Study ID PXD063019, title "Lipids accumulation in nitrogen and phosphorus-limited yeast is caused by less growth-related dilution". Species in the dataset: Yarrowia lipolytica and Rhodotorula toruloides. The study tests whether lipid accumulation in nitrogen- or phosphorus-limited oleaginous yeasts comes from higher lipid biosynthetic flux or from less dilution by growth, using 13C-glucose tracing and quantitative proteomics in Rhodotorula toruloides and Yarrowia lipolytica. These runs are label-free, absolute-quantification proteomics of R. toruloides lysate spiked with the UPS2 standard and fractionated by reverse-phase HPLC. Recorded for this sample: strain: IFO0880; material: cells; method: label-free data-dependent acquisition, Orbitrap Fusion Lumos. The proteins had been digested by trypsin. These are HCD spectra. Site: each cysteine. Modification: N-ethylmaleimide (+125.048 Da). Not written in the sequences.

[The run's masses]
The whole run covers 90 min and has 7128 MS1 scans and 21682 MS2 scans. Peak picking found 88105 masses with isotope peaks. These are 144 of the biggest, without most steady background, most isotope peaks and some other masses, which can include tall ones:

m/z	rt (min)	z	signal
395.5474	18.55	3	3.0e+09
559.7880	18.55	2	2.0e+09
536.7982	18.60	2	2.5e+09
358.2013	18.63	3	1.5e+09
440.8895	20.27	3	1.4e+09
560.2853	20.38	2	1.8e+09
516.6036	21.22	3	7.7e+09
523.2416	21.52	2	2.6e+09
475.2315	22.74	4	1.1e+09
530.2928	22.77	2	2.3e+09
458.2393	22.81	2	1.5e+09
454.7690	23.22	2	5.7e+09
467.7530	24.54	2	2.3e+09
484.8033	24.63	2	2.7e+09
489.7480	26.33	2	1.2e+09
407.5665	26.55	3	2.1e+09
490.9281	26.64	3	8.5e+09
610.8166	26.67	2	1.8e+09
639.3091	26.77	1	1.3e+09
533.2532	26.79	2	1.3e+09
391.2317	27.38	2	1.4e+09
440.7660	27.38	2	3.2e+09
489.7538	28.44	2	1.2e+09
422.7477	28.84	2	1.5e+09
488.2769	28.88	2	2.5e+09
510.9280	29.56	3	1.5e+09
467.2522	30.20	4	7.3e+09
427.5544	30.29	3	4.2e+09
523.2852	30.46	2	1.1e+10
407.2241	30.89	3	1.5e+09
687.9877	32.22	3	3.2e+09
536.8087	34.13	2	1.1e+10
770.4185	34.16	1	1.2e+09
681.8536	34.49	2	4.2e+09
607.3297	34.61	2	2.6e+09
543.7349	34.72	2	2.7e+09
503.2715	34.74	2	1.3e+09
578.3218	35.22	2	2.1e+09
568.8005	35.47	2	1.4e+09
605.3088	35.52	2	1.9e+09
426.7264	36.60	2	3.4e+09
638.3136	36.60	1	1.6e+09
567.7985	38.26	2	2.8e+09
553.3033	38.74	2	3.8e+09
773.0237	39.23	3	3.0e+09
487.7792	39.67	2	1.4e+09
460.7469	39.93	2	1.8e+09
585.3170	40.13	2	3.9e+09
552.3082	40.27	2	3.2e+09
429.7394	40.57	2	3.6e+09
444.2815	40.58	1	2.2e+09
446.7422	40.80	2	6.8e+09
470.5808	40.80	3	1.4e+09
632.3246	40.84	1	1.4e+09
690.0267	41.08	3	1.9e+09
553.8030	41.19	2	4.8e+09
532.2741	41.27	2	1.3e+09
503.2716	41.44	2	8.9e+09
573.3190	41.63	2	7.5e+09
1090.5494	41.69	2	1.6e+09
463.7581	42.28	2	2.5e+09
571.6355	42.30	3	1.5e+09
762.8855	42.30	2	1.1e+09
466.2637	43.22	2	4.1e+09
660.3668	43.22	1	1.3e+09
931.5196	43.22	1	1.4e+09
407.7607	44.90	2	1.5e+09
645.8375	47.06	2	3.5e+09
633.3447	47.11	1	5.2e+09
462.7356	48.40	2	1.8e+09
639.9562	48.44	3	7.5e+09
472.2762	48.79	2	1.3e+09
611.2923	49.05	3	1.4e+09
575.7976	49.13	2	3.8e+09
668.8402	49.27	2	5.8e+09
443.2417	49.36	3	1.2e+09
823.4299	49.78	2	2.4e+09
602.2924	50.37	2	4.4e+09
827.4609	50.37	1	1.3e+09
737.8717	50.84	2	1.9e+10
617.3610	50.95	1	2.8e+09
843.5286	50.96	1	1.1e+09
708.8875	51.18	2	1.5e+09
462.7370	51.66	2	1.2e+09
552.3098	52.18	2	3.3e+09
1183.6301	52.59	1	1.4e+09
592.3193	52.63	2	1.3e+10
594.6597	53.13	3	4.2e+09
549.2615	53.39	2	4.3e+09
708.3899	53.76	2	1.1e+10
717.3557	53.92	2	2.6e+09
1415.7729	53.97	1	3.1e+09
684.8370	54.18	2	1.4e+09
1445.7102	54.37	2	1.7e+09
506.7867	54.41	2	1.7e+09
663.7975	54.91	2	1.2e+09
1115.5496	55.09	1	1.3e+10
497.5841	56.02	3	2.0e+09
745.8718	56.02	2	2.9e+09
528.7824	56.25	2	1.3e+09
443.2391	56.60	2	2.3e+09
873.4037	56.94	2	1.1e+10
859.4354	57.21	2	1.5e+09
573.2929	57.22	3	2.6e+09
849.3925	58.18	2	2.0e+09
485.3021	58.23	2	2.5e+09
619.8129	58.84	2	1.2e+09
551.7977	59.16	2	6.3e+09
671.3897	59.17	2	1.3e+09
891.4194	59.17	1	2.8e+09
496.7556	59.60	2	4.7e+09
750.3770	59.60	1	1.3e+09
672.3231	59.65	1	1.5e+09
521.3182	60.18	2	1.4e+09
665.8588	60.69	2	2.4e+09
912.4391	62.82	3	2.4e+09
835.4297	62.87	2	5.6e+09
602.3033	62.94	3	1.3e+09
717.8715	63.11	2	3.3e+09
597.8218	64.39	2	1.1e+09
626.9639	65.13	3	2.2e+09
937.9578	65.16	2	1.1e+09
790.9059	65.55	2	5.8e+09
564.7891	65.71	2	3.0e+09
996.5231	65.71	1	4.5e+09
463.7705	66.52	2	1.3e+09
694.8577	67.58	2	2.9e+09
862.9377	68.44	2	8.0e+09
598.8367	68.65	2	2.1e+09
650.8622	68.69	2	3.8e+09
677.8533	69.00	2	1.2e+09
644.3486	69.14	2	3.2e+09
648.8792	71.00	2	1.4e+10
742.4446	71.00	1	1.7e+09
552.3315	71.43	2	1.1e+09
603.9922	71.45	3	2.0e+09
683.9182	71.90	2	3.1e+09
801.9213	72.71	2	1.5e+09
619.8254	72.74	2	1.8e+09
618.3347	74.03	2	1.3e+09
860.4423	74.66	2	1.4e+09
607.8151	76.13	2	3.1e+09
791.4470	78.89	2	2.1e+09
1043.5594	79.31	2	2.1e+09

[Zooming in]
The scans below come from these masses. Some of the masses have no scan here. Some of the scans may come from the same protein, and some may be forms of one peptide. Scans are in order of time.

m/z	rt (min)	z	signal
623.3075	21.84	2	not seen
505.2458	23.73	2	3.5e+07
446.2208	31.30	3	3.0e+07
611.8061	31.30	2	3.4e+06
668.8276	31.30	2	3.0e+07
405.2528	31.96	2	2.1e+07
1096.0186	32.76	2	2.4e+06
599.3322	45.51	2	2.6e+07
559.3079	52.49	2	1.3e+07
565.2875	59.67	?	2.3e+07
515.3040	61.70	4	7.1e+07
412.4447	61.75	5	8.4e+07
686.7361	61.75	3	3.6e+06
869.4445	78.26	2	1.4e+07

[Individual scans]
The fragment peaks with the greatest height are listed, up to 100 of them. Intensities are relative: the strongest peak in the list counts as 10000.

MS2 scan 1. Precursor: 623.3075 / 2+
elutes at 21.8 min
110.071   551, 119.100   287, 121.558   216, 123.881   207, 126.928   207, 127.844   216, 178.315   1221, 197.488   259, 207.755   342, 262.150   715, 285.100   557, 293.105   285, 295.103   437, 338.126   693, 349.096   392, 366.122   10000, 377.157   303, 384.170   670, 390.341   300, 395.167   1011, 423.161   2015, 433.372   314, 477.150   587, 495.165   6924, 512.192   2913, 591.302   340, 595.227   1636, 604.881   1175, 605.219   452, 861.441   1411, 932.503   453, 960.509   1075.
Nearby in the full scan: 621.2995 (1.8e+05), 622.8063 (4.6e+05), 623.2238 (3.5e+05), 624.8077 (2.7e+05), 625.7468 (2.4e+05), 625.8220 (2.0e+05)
Interpreted peaks: no ion series assigned
Sequence: no peptide assigned

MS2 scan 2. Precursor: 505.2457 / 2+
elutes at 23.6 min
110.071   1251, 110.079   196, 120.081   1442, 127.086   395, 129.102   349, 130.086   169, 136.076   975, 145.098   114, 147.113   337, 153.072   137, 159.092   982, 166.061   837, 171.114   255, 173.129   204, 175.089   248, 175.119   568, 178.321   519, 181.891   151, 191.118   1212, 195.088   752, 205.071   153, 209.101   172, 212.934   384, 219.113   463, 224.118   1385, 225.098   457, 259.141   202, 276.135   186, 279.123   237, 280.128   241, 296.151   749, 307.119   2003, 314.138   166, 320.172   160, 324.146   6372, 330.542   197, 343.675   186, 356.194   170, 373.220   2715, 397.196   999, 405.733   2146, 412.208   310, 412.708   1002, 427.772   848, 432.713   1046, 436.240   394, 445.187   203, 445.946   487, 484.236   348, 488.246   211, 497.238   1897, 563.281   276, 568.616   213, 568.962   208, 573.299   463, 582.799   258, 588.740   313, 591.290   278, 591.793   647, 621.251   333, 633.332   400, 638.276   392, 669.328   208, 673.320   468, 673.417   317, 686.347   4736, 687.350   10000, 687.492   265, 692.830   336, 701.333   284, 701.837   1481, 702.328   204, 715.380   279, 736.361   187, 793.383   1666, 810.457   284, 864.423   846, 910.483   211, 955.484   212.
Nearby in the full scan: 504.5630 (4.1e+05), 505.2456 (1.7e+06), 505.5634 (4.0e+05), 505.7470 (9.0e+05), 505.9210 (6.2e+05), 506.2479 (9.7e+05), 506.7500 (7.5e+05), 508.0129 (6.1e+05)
Interpreted peaks: 175.119 [y1 +R], 373.220 [y3 +PT], 488.246 [y4 +D], 686.347 [y6 +PT], 343.675 [y6++], 412.208 [y7++ +H], 324.146 [b2 +WH], 259.141 [y2-NH3], 356.194 [y3-NH3], 669.328 [y6-NH3], 296.151 [a2], 110.071 [imm H], 159.092 [imm W]
Sequence: WHPTDPTR
Certainty: strong, 95%
Also possible: n/a

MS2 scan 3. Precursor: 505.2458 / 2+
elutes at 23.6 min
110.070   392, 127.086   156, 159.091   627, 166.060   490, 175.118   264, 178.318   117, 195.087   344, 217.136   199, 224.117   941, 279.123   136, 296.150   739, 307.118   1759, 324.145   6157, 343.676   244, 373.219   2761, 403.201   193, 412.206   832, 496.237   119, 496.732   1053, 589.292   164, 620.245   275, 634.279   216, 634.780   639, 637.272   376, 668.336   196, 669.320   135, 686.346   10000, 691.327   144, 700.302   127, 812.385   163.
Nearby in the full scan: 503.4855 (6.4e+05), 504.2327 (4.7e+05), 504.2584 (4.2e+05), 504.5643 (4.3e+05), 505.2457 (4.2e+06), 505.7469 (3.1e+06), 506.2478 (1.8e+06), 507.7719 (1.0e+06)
The same precursor as scan 2 and at about the same time. Recurring here: that scan's b2, y1, y3, y6, y6++ and y7++.
Interpreted peaks: 175.118 [y1 +R], 373.219 [y3 +PT], 589.292 [y5 +TD], 686.346 [y6 +P], 343.676 [y6++], 412.206 [y7++ +H], 324.145 [b2 +WH], 637.272 [b5 +PTD], 668.336 [y6-H2O], 669.320 [y6-NH3], 403.201 [y7-H2O++], 296.150 [a2], 496.237 [parent-H2O++], 496.732 [parent-NH3++], 110.070 [imm H], 159.091 [imm W]
Sequence: WHPTDPTR
Certainty: very strong, 99%
Also possible: n/a

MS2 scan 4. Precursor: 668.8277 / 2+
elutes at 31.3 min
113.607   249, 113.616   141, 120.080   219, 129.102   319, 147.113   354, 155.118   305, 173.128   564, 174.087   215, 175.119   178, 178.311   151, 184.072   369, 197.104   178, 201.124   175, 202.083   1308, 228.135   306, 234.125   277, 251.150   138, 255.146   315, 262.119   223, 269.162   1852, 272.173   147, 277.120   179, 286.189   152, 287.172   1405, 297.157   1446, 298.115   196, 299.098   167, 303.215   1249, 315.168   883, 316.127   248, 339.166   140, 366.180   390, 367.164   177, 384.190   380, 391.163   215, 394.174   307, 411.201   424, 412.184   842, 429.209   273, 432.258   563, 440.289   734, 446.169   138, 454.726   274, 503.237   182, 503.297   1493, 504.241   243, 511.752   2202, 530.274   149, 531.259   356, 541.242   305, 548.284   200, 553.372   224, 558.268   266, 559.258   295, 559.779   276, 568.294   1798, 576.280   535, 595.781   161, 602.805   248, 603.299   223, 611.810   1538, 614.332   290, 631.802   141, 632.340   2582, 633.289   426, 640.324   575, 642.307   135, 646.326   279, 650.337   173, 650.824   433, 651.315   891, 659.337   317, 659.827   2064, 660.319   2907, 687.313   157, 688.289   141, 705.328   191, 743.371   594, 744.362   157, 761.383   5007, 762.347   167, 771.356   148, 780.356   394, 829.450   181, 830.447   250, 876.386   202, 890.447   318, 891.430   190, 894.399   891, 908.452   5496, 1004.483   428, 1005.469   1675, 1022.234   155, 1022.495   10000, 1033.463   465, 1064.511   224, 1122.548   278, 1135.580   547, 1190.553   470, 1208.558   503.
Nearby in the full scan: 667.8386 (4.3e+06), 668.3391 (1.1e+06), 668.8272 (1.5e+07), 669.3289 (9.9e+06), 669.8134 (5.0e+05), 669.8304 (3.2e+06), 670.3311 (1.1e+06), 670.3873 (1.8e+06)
Interpreted peaks: 147.113 [y1 +K], 303.215 [y2 +R], 432.258 [y3 +E], 503.297 [y4 +A], 632.340 [y5 +E], 761.383 [y6 +E], 908.452 [y7 +F], 454.726 [y7++], 1022.495 [y8 +N], 511.752 [y8++], 1135.580 [y9 +I], 568.294 [y9++], 611.810 [y10++ +S], 640.324 [y11++ +G], 202.083 [b3 +GGS], 315.168 [b4 +I], 429.209 [b5 +N], 576.280 [b6 +F], 705.328 [b7 +E], 1190.553 [b11], 595.781 [b11++], 129.102 [y1-H2O], 286.189 [y2-NH3], 614.332 [y5-H2O], 743.371 [y6-H2O], 744.362 [y6-NH3], 890.447 [y7-H2O], 891.430 [y7-NH3], 1004.483 [y8-H2O], 1005.469 [y8-NH3], 503.237 [y8-NH3++], 559.779 [y9-NH3++], 602.805 [y10-H2O++], 603.299 [y10-NH3++], 631.802 [y11-NH3++], 184.072 [b3-H2O], 297.157 [b4-H2O], 411.201 [b5-H2O], 412.184 [b5-NH3], 558.268 [b6-H2O], 559.258 [b6-NH3], 687.313 [b7-H2O], 174.087 [a3], 287.172 [a4], 548.284 [a6], 659.827 [parent-H2O++], 660.319 [parent-NH3++], 173.128 [SI-CO internal], 201.124 [SI internal], 228.135 [IN internal], 234.125 [NF-CO internal], 262.119 [NF internal], 277.120 [FE internal], 391.163 [NFE internal], 120.080 [imm F]
Sequence: GGSINFEEAERK
Certainty: very strong, 99%
Also possible: n/a

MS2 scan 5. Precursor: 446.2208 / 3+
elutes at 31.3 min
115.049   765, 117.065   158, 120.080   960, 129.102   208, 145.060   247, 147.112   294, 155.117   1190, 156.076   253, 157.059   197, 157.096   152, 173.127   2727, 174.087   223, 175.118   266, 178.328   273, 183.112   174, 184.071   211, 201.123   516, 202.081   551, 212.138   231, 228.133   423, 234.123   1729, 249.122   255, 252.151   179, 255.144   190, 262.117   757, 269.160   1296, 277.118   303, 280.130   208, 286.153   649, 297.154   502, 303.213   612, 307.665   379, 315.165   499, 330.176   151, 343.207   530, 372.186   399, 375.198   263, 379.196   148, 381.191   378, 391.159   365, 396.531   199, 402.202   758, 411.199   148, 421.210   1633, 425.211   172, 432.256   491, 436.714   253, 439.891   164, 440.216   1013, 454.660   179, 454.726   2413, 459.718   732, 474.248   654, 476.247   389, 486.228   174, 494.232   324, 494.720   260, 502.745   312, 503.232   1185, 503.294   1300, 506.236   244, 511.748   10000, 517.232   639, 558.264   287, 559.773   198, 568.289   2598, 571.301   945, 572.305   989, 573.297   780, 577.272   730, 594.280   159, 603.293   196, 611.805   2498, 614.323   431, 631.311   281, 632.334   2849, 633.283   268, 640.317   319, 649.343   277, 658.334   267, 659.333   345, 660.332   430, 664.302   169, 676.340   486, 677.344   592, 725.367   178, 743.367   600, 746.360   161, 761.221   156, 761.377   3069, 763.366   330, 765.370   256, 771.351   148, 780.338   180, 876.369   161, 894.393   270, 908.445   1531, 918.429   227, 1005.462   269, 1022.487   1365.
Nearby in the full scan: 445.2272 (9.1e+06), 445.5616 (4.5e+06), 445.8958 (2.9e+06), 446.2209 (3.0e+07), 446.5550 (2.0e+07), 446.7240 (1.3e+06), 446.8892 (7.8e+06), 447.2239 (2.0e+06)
The same neutral mass as scan 4, at another charge and at about the same time. The peaks in common include scan 4's y6, y7, y7++, y8, y8++, y9++, y10++ and y11++.
Interpreted peaks: 147.112 [y1 +K], 303.213 [y2 +R], 432.256 [y3 +E], 503.294 [y4 +A], 252.151 [y4++], 632.334 [y5 +E], 761.377 [y6 +E], 381.191 [y6++], 908.445 [y7 +F], 454.726 [y7++], 1022.487 [y8 +N], 511.748 [y8++], 568.289 [y9++ +I], 379.196 [y9+++], 611.805 [y10++ +S], 640.317 [y11++ +G], 115.049 [b2 +GG], 202.081 [b3 +S], 315.165 [b4 +I], 129.102 [y1-H2O], 614.323 [y5-H2O], 307.665 [y5-H2O++], 743.367 [y6-H2O], 372.186 [y6-H2O++], 1005.462 [y8-NH3], 502.745 [y8-H2O++], 503.232 [y8-NH3++], 559.773 [y9-NH3++], 603.293 [y10-NH3++], 631.311 [y11-H2O++], 184.071 [b3-H2O], 297.154 [b4-H2O], 411.199 [b5-H2O], 558.264 [b6-H2O], 174.087 [a3], 440.216 [parent-H2O+++], 117.065 [GS-CO internal], 145.060 [GS internal], 173.127 [SI-CO internal], 183.112 [SI-H2O internal], 201.123 [SI internal], 228.133 [IN internal], 234.123 [NF-CO internal], 249.122 [FE-CO internal], 262.117 [NF internal], 277.118 [FE internal], 286.153 [ER internal], 391.159 [NFE internal], 486.228 [EAER internal], 120.080 [imm F]
Sequence: GGSINFEEAERK
Certainty: very strong, 99%
Also possible: n/a
Probably mixed in: GRYEAVSPMAPR, 3+, precursor 445.23. Ions: 175.118 [y1], 343.207 [y3], 474.248 [y4], 506.236 [b4], 571.301 [y5], 577.272 [b5], 658.334 [y6], 676.340 [b6], 763.366 [b7]

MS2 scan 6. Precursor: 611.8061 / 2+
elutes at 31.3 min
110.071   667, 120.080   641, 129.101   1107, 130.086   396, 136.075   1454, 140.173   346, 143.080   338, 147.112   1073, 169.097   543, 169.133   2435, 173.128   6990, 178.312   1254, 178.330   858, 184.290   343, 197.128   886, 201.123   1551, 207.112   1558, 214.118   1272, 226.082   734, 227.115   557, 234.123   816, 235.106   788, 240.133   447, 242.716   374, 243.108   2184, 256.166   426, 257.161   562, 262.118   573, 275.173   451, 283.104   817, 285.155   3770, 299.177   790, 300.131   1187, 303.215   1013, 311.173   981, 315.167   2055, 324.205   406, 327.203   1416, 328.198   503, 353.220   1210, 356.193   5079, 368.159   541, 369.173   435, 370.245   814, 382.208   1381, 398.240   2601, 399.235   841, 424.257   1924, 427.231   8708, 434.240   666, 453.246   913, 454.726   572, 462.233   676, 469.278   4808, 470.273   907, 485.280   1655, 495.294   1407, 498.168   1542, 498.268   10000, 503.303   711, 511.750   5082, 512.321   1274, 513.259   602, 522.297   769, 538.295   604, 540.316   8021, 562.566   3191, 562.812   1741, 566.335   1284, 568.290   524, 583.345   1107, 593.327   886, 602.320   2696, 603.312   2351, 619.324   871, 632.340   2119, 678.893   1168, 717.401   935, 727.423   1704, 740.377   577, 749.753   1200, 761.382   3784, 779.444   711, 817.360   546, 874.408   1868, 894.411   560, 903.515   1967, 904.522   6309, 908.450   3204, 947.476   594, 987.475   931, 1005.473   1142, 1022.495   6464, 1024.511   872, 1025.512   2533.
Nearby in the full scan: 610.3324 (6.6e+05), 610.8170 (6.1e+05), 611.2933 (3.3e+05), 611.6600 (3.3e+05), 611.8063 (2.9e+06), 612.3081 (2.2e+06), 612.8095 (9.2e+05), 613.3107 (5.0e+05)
Relative to scan 5, this peptide measures about 114.04 Da lighter. The two peak together, so the shorter may have broken off the longer in the ion source. Recurring here: scan 5's y4, y5, y6, y7, y7++, y8, y8++ and y9++. Moved by the same mass: that scan's b4 to 201.123 (b2 here).
Interpreted peaks: 147.112 [y1 +K], 303.215 [y2 +R], 503.303 [y4 +AE], 632.340 [y5 +E], 761.382 [y6 +E], 908.450 [y7 +F], 454.726 [y7++], 1022.495 [y8 +N], 511.750 [y8++], 568.290 [y9++ +I], 201.123 [b2 +SI], 315.167 [b3 +N], 462.233 [b4 +F], 129.101 [y1-H2O], 130.086 [y1-NH3], 485.280 [y4-H2O], 1005.473 [y8-NH3], 173.128 [a2], 434.240 [a4], 120.080 [imm F]
Sequence: SINFEEAERK
Certainty: very strong, 99%
Also possible: n/a

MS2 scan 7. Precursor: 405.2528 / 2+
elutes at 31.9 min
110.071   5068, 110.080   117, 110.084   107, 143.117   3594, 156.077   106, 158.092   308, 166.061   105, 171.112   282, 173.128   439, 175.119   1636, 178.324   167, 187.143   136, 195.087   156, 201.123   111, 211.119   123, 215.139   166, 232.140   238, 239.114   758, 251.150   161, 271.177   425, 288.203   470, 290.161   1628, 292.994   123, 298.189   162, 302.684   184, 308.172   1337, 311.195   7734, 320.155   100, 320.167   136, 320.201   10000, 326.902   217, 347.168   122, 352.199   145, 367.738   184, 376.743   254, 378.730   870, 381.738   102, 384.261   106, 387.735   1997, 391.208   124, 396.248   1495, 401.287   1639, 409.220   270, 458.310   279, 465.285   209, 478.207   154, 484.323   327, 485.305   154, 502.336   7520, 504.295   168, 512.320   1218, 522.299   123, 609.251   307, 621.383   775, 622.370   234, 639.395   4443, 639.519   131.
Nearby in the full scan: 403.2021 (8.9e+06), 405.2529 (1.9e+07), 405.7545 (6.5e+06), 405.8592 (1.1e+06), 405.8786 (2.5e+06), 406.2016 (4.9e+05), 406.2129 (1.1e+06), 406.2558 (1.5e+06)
Interpreted peaks: 175.119 [y1 +R], 288.203 [y2 +L], 401.287 [y3 +L], 502.336 [y4 +T], 639.395 [y5 +H], 320.201 [y5++], 376.743 [y6++ +I], 171.112 [b2 +GI], 308.172 [b3 +H], 409.220 [b4 +T], 522.299 [b5 +L], 158.092 [y1-NH3], 271.177 [y2-NH3], 384.261 [y3-NH3], 484.323 [y4-H2O], 485.305 [y4-NH3], 621.383 [y5-H2O], 622.370 [y5-NH3], 311.195 [y5-H2O++], 367.738 [y6-H2O++], 290.161 [b3-H2O], 391.208 [b4-H2O], 504.295 [b5-H2O], 143.117 [a2], 396.248 [parent-H2O++], 187.143 [TL-CO internal], 211.119 [HT-CO internal], 215.139 [TL internal], 239.114 [HT internal], 251.150 [IH internal], 352.199 [IHT internal], 465.285 [IHTL internal], 110.071 [imm H]
Sequence: GIHTLLR
Certainty: strong, 95%
Also possible: n/a

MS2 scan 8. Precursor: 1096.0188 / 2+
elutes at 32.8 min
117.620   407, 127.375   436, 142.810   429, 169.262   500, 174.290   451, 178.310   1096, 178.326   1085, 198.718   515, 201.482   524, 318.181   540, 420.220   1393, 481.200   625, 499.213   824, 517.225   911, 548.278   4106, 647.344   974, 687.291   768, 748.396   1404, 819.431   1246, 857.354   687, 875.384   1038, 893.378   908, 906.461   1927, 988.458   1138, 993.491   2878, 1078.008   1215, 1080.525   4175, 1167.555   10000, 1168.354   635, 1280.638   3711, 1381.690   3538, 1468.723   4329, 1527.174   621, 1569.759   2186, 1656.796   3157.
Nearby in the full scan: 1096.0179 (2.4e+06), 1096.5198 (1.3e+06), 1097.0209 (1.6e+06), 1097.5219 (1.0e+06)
Interpreted peaks: 420.220 [y4], 548.278 [y6 +GA], 647.344 [y7 +V], 748.396 [y8 +T], 819.431 [y9 +A], 906.461 [y10 +S], 993.491 [y11 +S], 1080.525 [y12 +S], 1167.555 [y13 +S], 1280.638 [y14 +L], 1381.690 [y15 +T], 1468.723 [y16 +S], 1569.759 [y17 +T], 1656.796 [y18 +S], 517.225 [b6-H2O], 893.378 [b10-H2O]
Sequence: TTSSSASTSTLSSSSATVGASSAR
Certainty: very strong, 99%
Also possible: n/a

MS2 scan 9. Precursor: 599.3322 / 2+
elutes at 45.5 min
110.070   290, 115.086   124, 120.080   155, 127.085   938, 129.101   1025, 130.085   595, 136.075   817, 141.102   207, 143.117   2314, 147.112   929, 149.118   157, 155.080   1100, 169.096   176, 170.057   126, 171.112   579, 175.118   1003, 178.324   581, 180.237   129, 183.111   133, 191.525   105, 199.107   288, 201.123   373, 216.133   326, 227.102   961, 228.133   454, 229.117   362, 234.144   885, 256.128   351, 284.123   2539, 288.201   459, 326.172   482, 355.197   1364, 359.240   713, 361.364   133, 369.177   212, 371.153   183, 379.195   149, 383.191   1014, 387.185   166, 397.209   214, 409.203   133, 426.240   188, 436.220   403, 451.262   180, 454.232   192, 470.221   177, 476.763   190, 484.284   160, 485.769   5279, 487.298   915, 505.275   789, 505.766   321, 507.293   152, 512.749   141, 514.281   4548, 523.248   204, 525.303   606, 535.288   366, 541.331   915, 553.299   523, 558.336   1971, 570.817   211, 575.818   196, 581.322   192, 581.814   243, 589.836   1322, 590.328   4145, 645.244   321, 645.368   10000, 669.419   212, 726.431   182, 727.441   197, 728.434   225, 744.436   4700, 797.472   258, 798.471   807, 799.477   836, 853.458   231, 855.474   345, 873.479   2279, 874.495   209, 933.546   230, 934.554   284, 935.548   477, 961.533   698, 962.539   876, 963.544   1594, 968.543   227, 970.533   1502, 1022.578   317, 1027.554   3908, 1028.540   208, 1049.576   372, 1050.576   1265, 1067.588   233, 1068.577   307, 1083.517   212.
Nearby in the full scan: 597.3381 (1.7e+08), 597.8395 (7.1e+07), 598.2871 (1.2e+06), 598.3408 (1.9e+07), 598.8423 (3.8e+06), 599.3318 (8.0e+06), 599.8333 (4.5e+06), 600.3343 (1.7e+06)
Interpreted peaks: 175.118 [y1 +R], 288.201 [y2 +I], 359.240 [y3 +A], 487.298 [y4 +Q], 558.336 [y5 +A], 645.368 [y6 +S], 744.436 [y7 +V], 873.479 [y8 +E], 970.533 [y9 +P], 485.769 [y9++], 1027.554 [y10 +G], 514.281 [y10++], 570.817 [y11++ +I], 171.112 [b2 +GI], 228.133 [b3 +G], 454.232 [b5 +PE], 553.299 [b6 +V], 726.431 [y7-H2O], 855.474 [y8-H2O], 476.763 [y9-H2O++], 505.275 [y10-H2O++], 505.766 [y10-NH3++], 436.220 [b5-H2O], 535.288 [b6-H2O], 143.117 [a2], 525.303 [a6], 590.328 [parent-H2O++], 127.085 [GP-CO internal], 155.080 [GP internal], 199.107 [PE-CO internal], 201.123 [EV-CO internal], 227.102 [PE internal], 229.117 [EV internal], 284.123 [GPE internal], 326.172 [PEV internal], 383.191 [GPEV internal], 387.185 [EVSA internal], 397.209 [IGPE internal]
Sequence: GIGPEVSAQAIR
Certainty: very strong, 99%
Also possible: n/a

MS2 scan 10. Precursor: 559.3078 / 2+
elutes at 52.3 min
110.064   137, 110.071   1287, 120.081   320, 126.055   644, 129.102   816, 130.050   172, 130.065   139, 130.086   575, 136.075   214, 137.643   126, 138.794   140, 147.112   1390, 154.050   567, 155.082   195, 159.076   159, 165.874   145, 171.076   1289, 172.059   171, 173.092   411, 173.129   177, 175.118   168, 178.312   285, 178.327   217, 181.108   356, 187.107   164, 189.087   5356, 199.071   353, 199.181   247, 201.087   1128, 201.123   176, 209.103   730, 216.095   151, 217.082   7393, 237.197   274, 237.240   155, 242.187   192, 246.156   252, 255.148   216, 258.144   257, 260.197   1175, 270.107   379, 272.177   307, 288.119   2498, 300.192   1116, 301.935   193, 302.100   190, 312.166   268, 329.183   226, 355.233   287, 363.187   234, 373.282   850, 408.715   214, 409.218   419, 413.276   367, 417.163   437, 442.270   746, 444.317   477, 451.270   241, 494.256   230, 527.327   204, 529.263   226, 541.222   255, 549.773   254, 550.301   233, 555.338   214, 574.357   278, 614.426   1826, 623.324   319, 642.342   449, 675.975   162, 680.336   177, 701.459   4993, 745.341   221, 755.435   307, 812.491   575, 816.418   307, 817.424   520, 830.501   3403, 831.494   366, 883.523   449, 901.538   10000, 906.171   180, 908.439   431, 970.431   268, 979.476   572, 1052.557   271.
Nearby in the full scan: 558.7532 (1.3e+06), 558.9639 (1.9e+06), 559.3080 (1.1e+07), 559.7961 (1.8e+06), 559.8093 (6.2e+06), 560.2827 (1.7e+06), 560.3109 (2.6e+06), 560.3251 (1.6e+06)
Interpreted peaks: 147.112 [y1 +K], 260.197 [y2 +I], 373.282 [y3 +L], 444.317 [y4 +A], 614.426 [y6 +GL], 701.459 [y7 +S], 830.501 [y8 +E], 901.538 [y9 +A], 451.270 [y9++], 217.082 [b2 +SE], 288.119 [b3 +A], 417.163 [b4 +E], 745.341 [b8], 129.102 [y1-H2O], 130.086 [y1-NH3], 242.187 [y2-H2O], 812.491 [y8-H2O], 883.523 [y9-H2O], 442.270 [y9-H2O++], 199.071 [b2-H2O], 270.107 [b3-H2O], 189.087 [a2], 550.301 [parent-H2O++], 173.092 [EA-CO internal], 201.087 [EA internal], 258.144 [SGL internal], 329.183 [SGLA internal], 355.233 [GLAL internal]
Sequence: SEAESGLALIK
Certainty: very strong, 99%
Also possible: n/a

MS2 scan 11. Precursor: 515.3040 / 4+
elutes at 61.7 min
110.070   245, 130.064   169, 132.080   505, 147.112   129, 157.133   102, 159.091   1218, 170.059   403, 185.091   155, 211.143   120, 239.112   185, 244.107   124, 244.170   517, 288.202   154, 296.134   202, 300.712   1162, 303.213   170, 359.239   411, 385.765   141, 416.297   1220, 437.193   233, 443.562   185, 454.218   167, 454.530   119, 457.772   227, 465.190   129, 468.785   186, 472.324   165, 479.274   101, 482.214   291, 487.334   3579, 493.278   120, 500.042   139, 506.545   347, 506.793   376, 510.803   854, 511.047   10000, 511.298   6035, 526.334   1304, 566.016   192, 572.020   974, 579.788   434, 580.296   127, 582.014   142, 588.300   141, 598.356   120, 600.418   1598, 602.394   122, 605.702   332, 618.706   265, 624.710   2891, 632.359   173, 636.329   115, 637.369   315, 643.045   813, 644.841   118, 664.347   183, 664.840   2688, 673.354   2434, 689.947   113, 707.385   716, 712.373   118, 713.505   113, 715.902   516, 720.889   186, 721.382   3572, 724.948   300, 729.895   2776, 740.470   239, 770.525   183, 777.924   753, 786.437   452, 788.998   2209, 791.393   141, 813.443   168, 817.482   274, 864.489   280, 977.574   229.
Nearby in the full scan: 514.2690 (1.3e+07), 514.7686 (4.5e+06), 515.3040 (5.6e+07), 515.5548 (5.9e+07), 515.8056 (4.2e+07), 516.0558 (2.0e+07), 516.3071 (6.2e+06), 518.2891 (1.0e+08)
Interpreted peaks: 147.112 [y1 +K], 303.213 [y2 +R], 416.297 [y3 +L], 487.334 [y4 +A], 244.170 [y4++], 600.418 [y5 +L], 300.712 [y5++], 713.505 [y6 +L], 770.525 [y7 +G], 385.765 [y7++], 689.947 [y12++], 740.470 [y13++ +T], 788.998 [y14++ +P], 526.334 [y14+++], 572.020 [y15+++ +H], 605.702 [y16+++ +T], 454.530 [y16++++], 624.710 [y17+++ +G], 468.785 [y17++++], 244.107 [b2 +WG], 482.214 [b4 +TH], 588.300 [b10++], 644.841 [b11++ +I], 673.354 [b12++ +G], 729.895 [b13++ +L], 786.437 [b14++ +L], 579.788 [b10-NH3++], 636.329 [b11-NH3++], 664.347 [b12-H2O++], 664.840 [b12-NH3++], 720.889 [b13-H2O++], 721.382 [b13-NH3++], 777.924 [b14-NH3++], 813.443 [b15-NH3++], 454.218 [a4], 510.803 [parent-H2O++++], 511.047 [parent-NH3++++], 239.112 [TH internal], 296.134 [GTH internal], 110.070 [imm H], 159.091 [imm W], 511.298 [parent-NH3++++ isotope]
Sequence: WGTHPTLRPEIGLLALRK
Certainty: very strong, 99%
Also possible: n/a

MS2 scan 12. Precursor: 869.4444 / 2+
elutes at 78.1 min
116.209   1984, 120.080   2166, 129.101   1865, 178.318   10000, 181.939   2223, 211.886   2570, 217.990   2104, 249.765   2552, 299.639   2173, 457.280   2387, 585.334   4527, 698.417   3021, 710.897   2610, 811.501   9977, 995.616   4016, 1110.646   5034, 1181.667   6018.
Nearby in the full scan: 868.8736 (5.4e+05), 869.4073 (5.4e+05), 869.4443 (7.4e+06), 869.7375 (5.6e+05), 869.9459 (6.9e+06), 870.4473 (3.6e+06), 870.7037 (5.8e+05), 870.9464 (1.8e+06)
Interpreted peaks: 457.280 [y5], 585.334 [y7 +GA], 698.417 [y8 +L], 811.501 [y9 +L], 995.616 [y11 +AI], 1110.646 [y12 +D], 129.101 [y1-H2O], 710.897 [y15-H2O++]
Sequence: ACQEADAILLGAVGGPK
Certainty: strong, 90%
Also possible: n/a

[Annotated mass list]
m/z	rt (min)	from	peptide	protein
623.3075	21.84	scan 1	unknown	-
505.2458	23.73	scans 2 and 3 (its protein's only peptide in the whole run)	WHPTDPTR	methylated diphthine methylhydrolase (A0A2T0A496) (rests on one peptide)
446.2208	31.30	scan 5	GGSINFEEAERK	Arf-GAP domain-containing protein (A0A2T0A198)
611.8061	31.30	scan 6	SINFEEAERK	Arf-GAP domain-containing protein (A0A2T0A198)
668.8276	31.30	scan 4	GGSINFEEAERK	Arf-GAP domain-containing protein (A0A2T0A198)
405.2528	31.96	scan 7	GIHTLLR	Uridine kinase (A0A0K3C6A2)
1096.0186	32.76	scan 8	TTSSSASTSTLSSSSATVGASSAR	Arf-GAP domain-containing protein (A0A2T0A198)
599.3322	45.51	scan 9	GIGPEVSAQAIR	3-isopropylmalate dehydrogenase (A0A0K3CAD4)
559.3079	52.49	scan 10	SEAESGLALIK	Uridine kinase (A0A0K3C6A2)
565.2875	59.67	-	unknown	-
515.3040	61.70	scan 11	WGTHPTLRPEIGLLALRK	3-isopropylmalate dehydrogenase (A0A0K3CAD4)
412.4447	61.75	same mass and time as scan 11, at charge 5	WGTHPTLRPEIGLLALRK	3-isopropylmalate dehydrogenase (A0A0K3CAD4)
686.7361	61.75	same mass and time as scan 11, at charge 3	WGTHPTLRPEIGLLALRK	3-isopropylmalate dehydrogenase (A0A0K3CAD4)
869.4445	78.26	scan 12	ACQEADAILLGAVGGPK	3-isopropylmalate dehydrogenase (A0A0K3CAD4)

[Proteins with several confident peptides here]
- Scans 4, 5, 6 and 8: 3 peptides of Arf-GAP domain-containing protein (AAT19DRAFT_9902, A0A2T0A198). These scans cover residues 234-257 and 270-281 of its 510 residues.
- Scans 7 and 10: 2 peptides of Uridine kinase (FGENESH: predicted gene_1.234, A0A0K3C6A2). These scans cover residues 291-301 and 327-333 of its 551 residues.
- Scans 9, 11 and 12: 3 peptides of 3-isopropylmalate dehydrogenase (FGENESH: predicted gene_5.120, A0A0K3CAD4). These scans cover residues 12-23 and 62-96 of its 378 residues.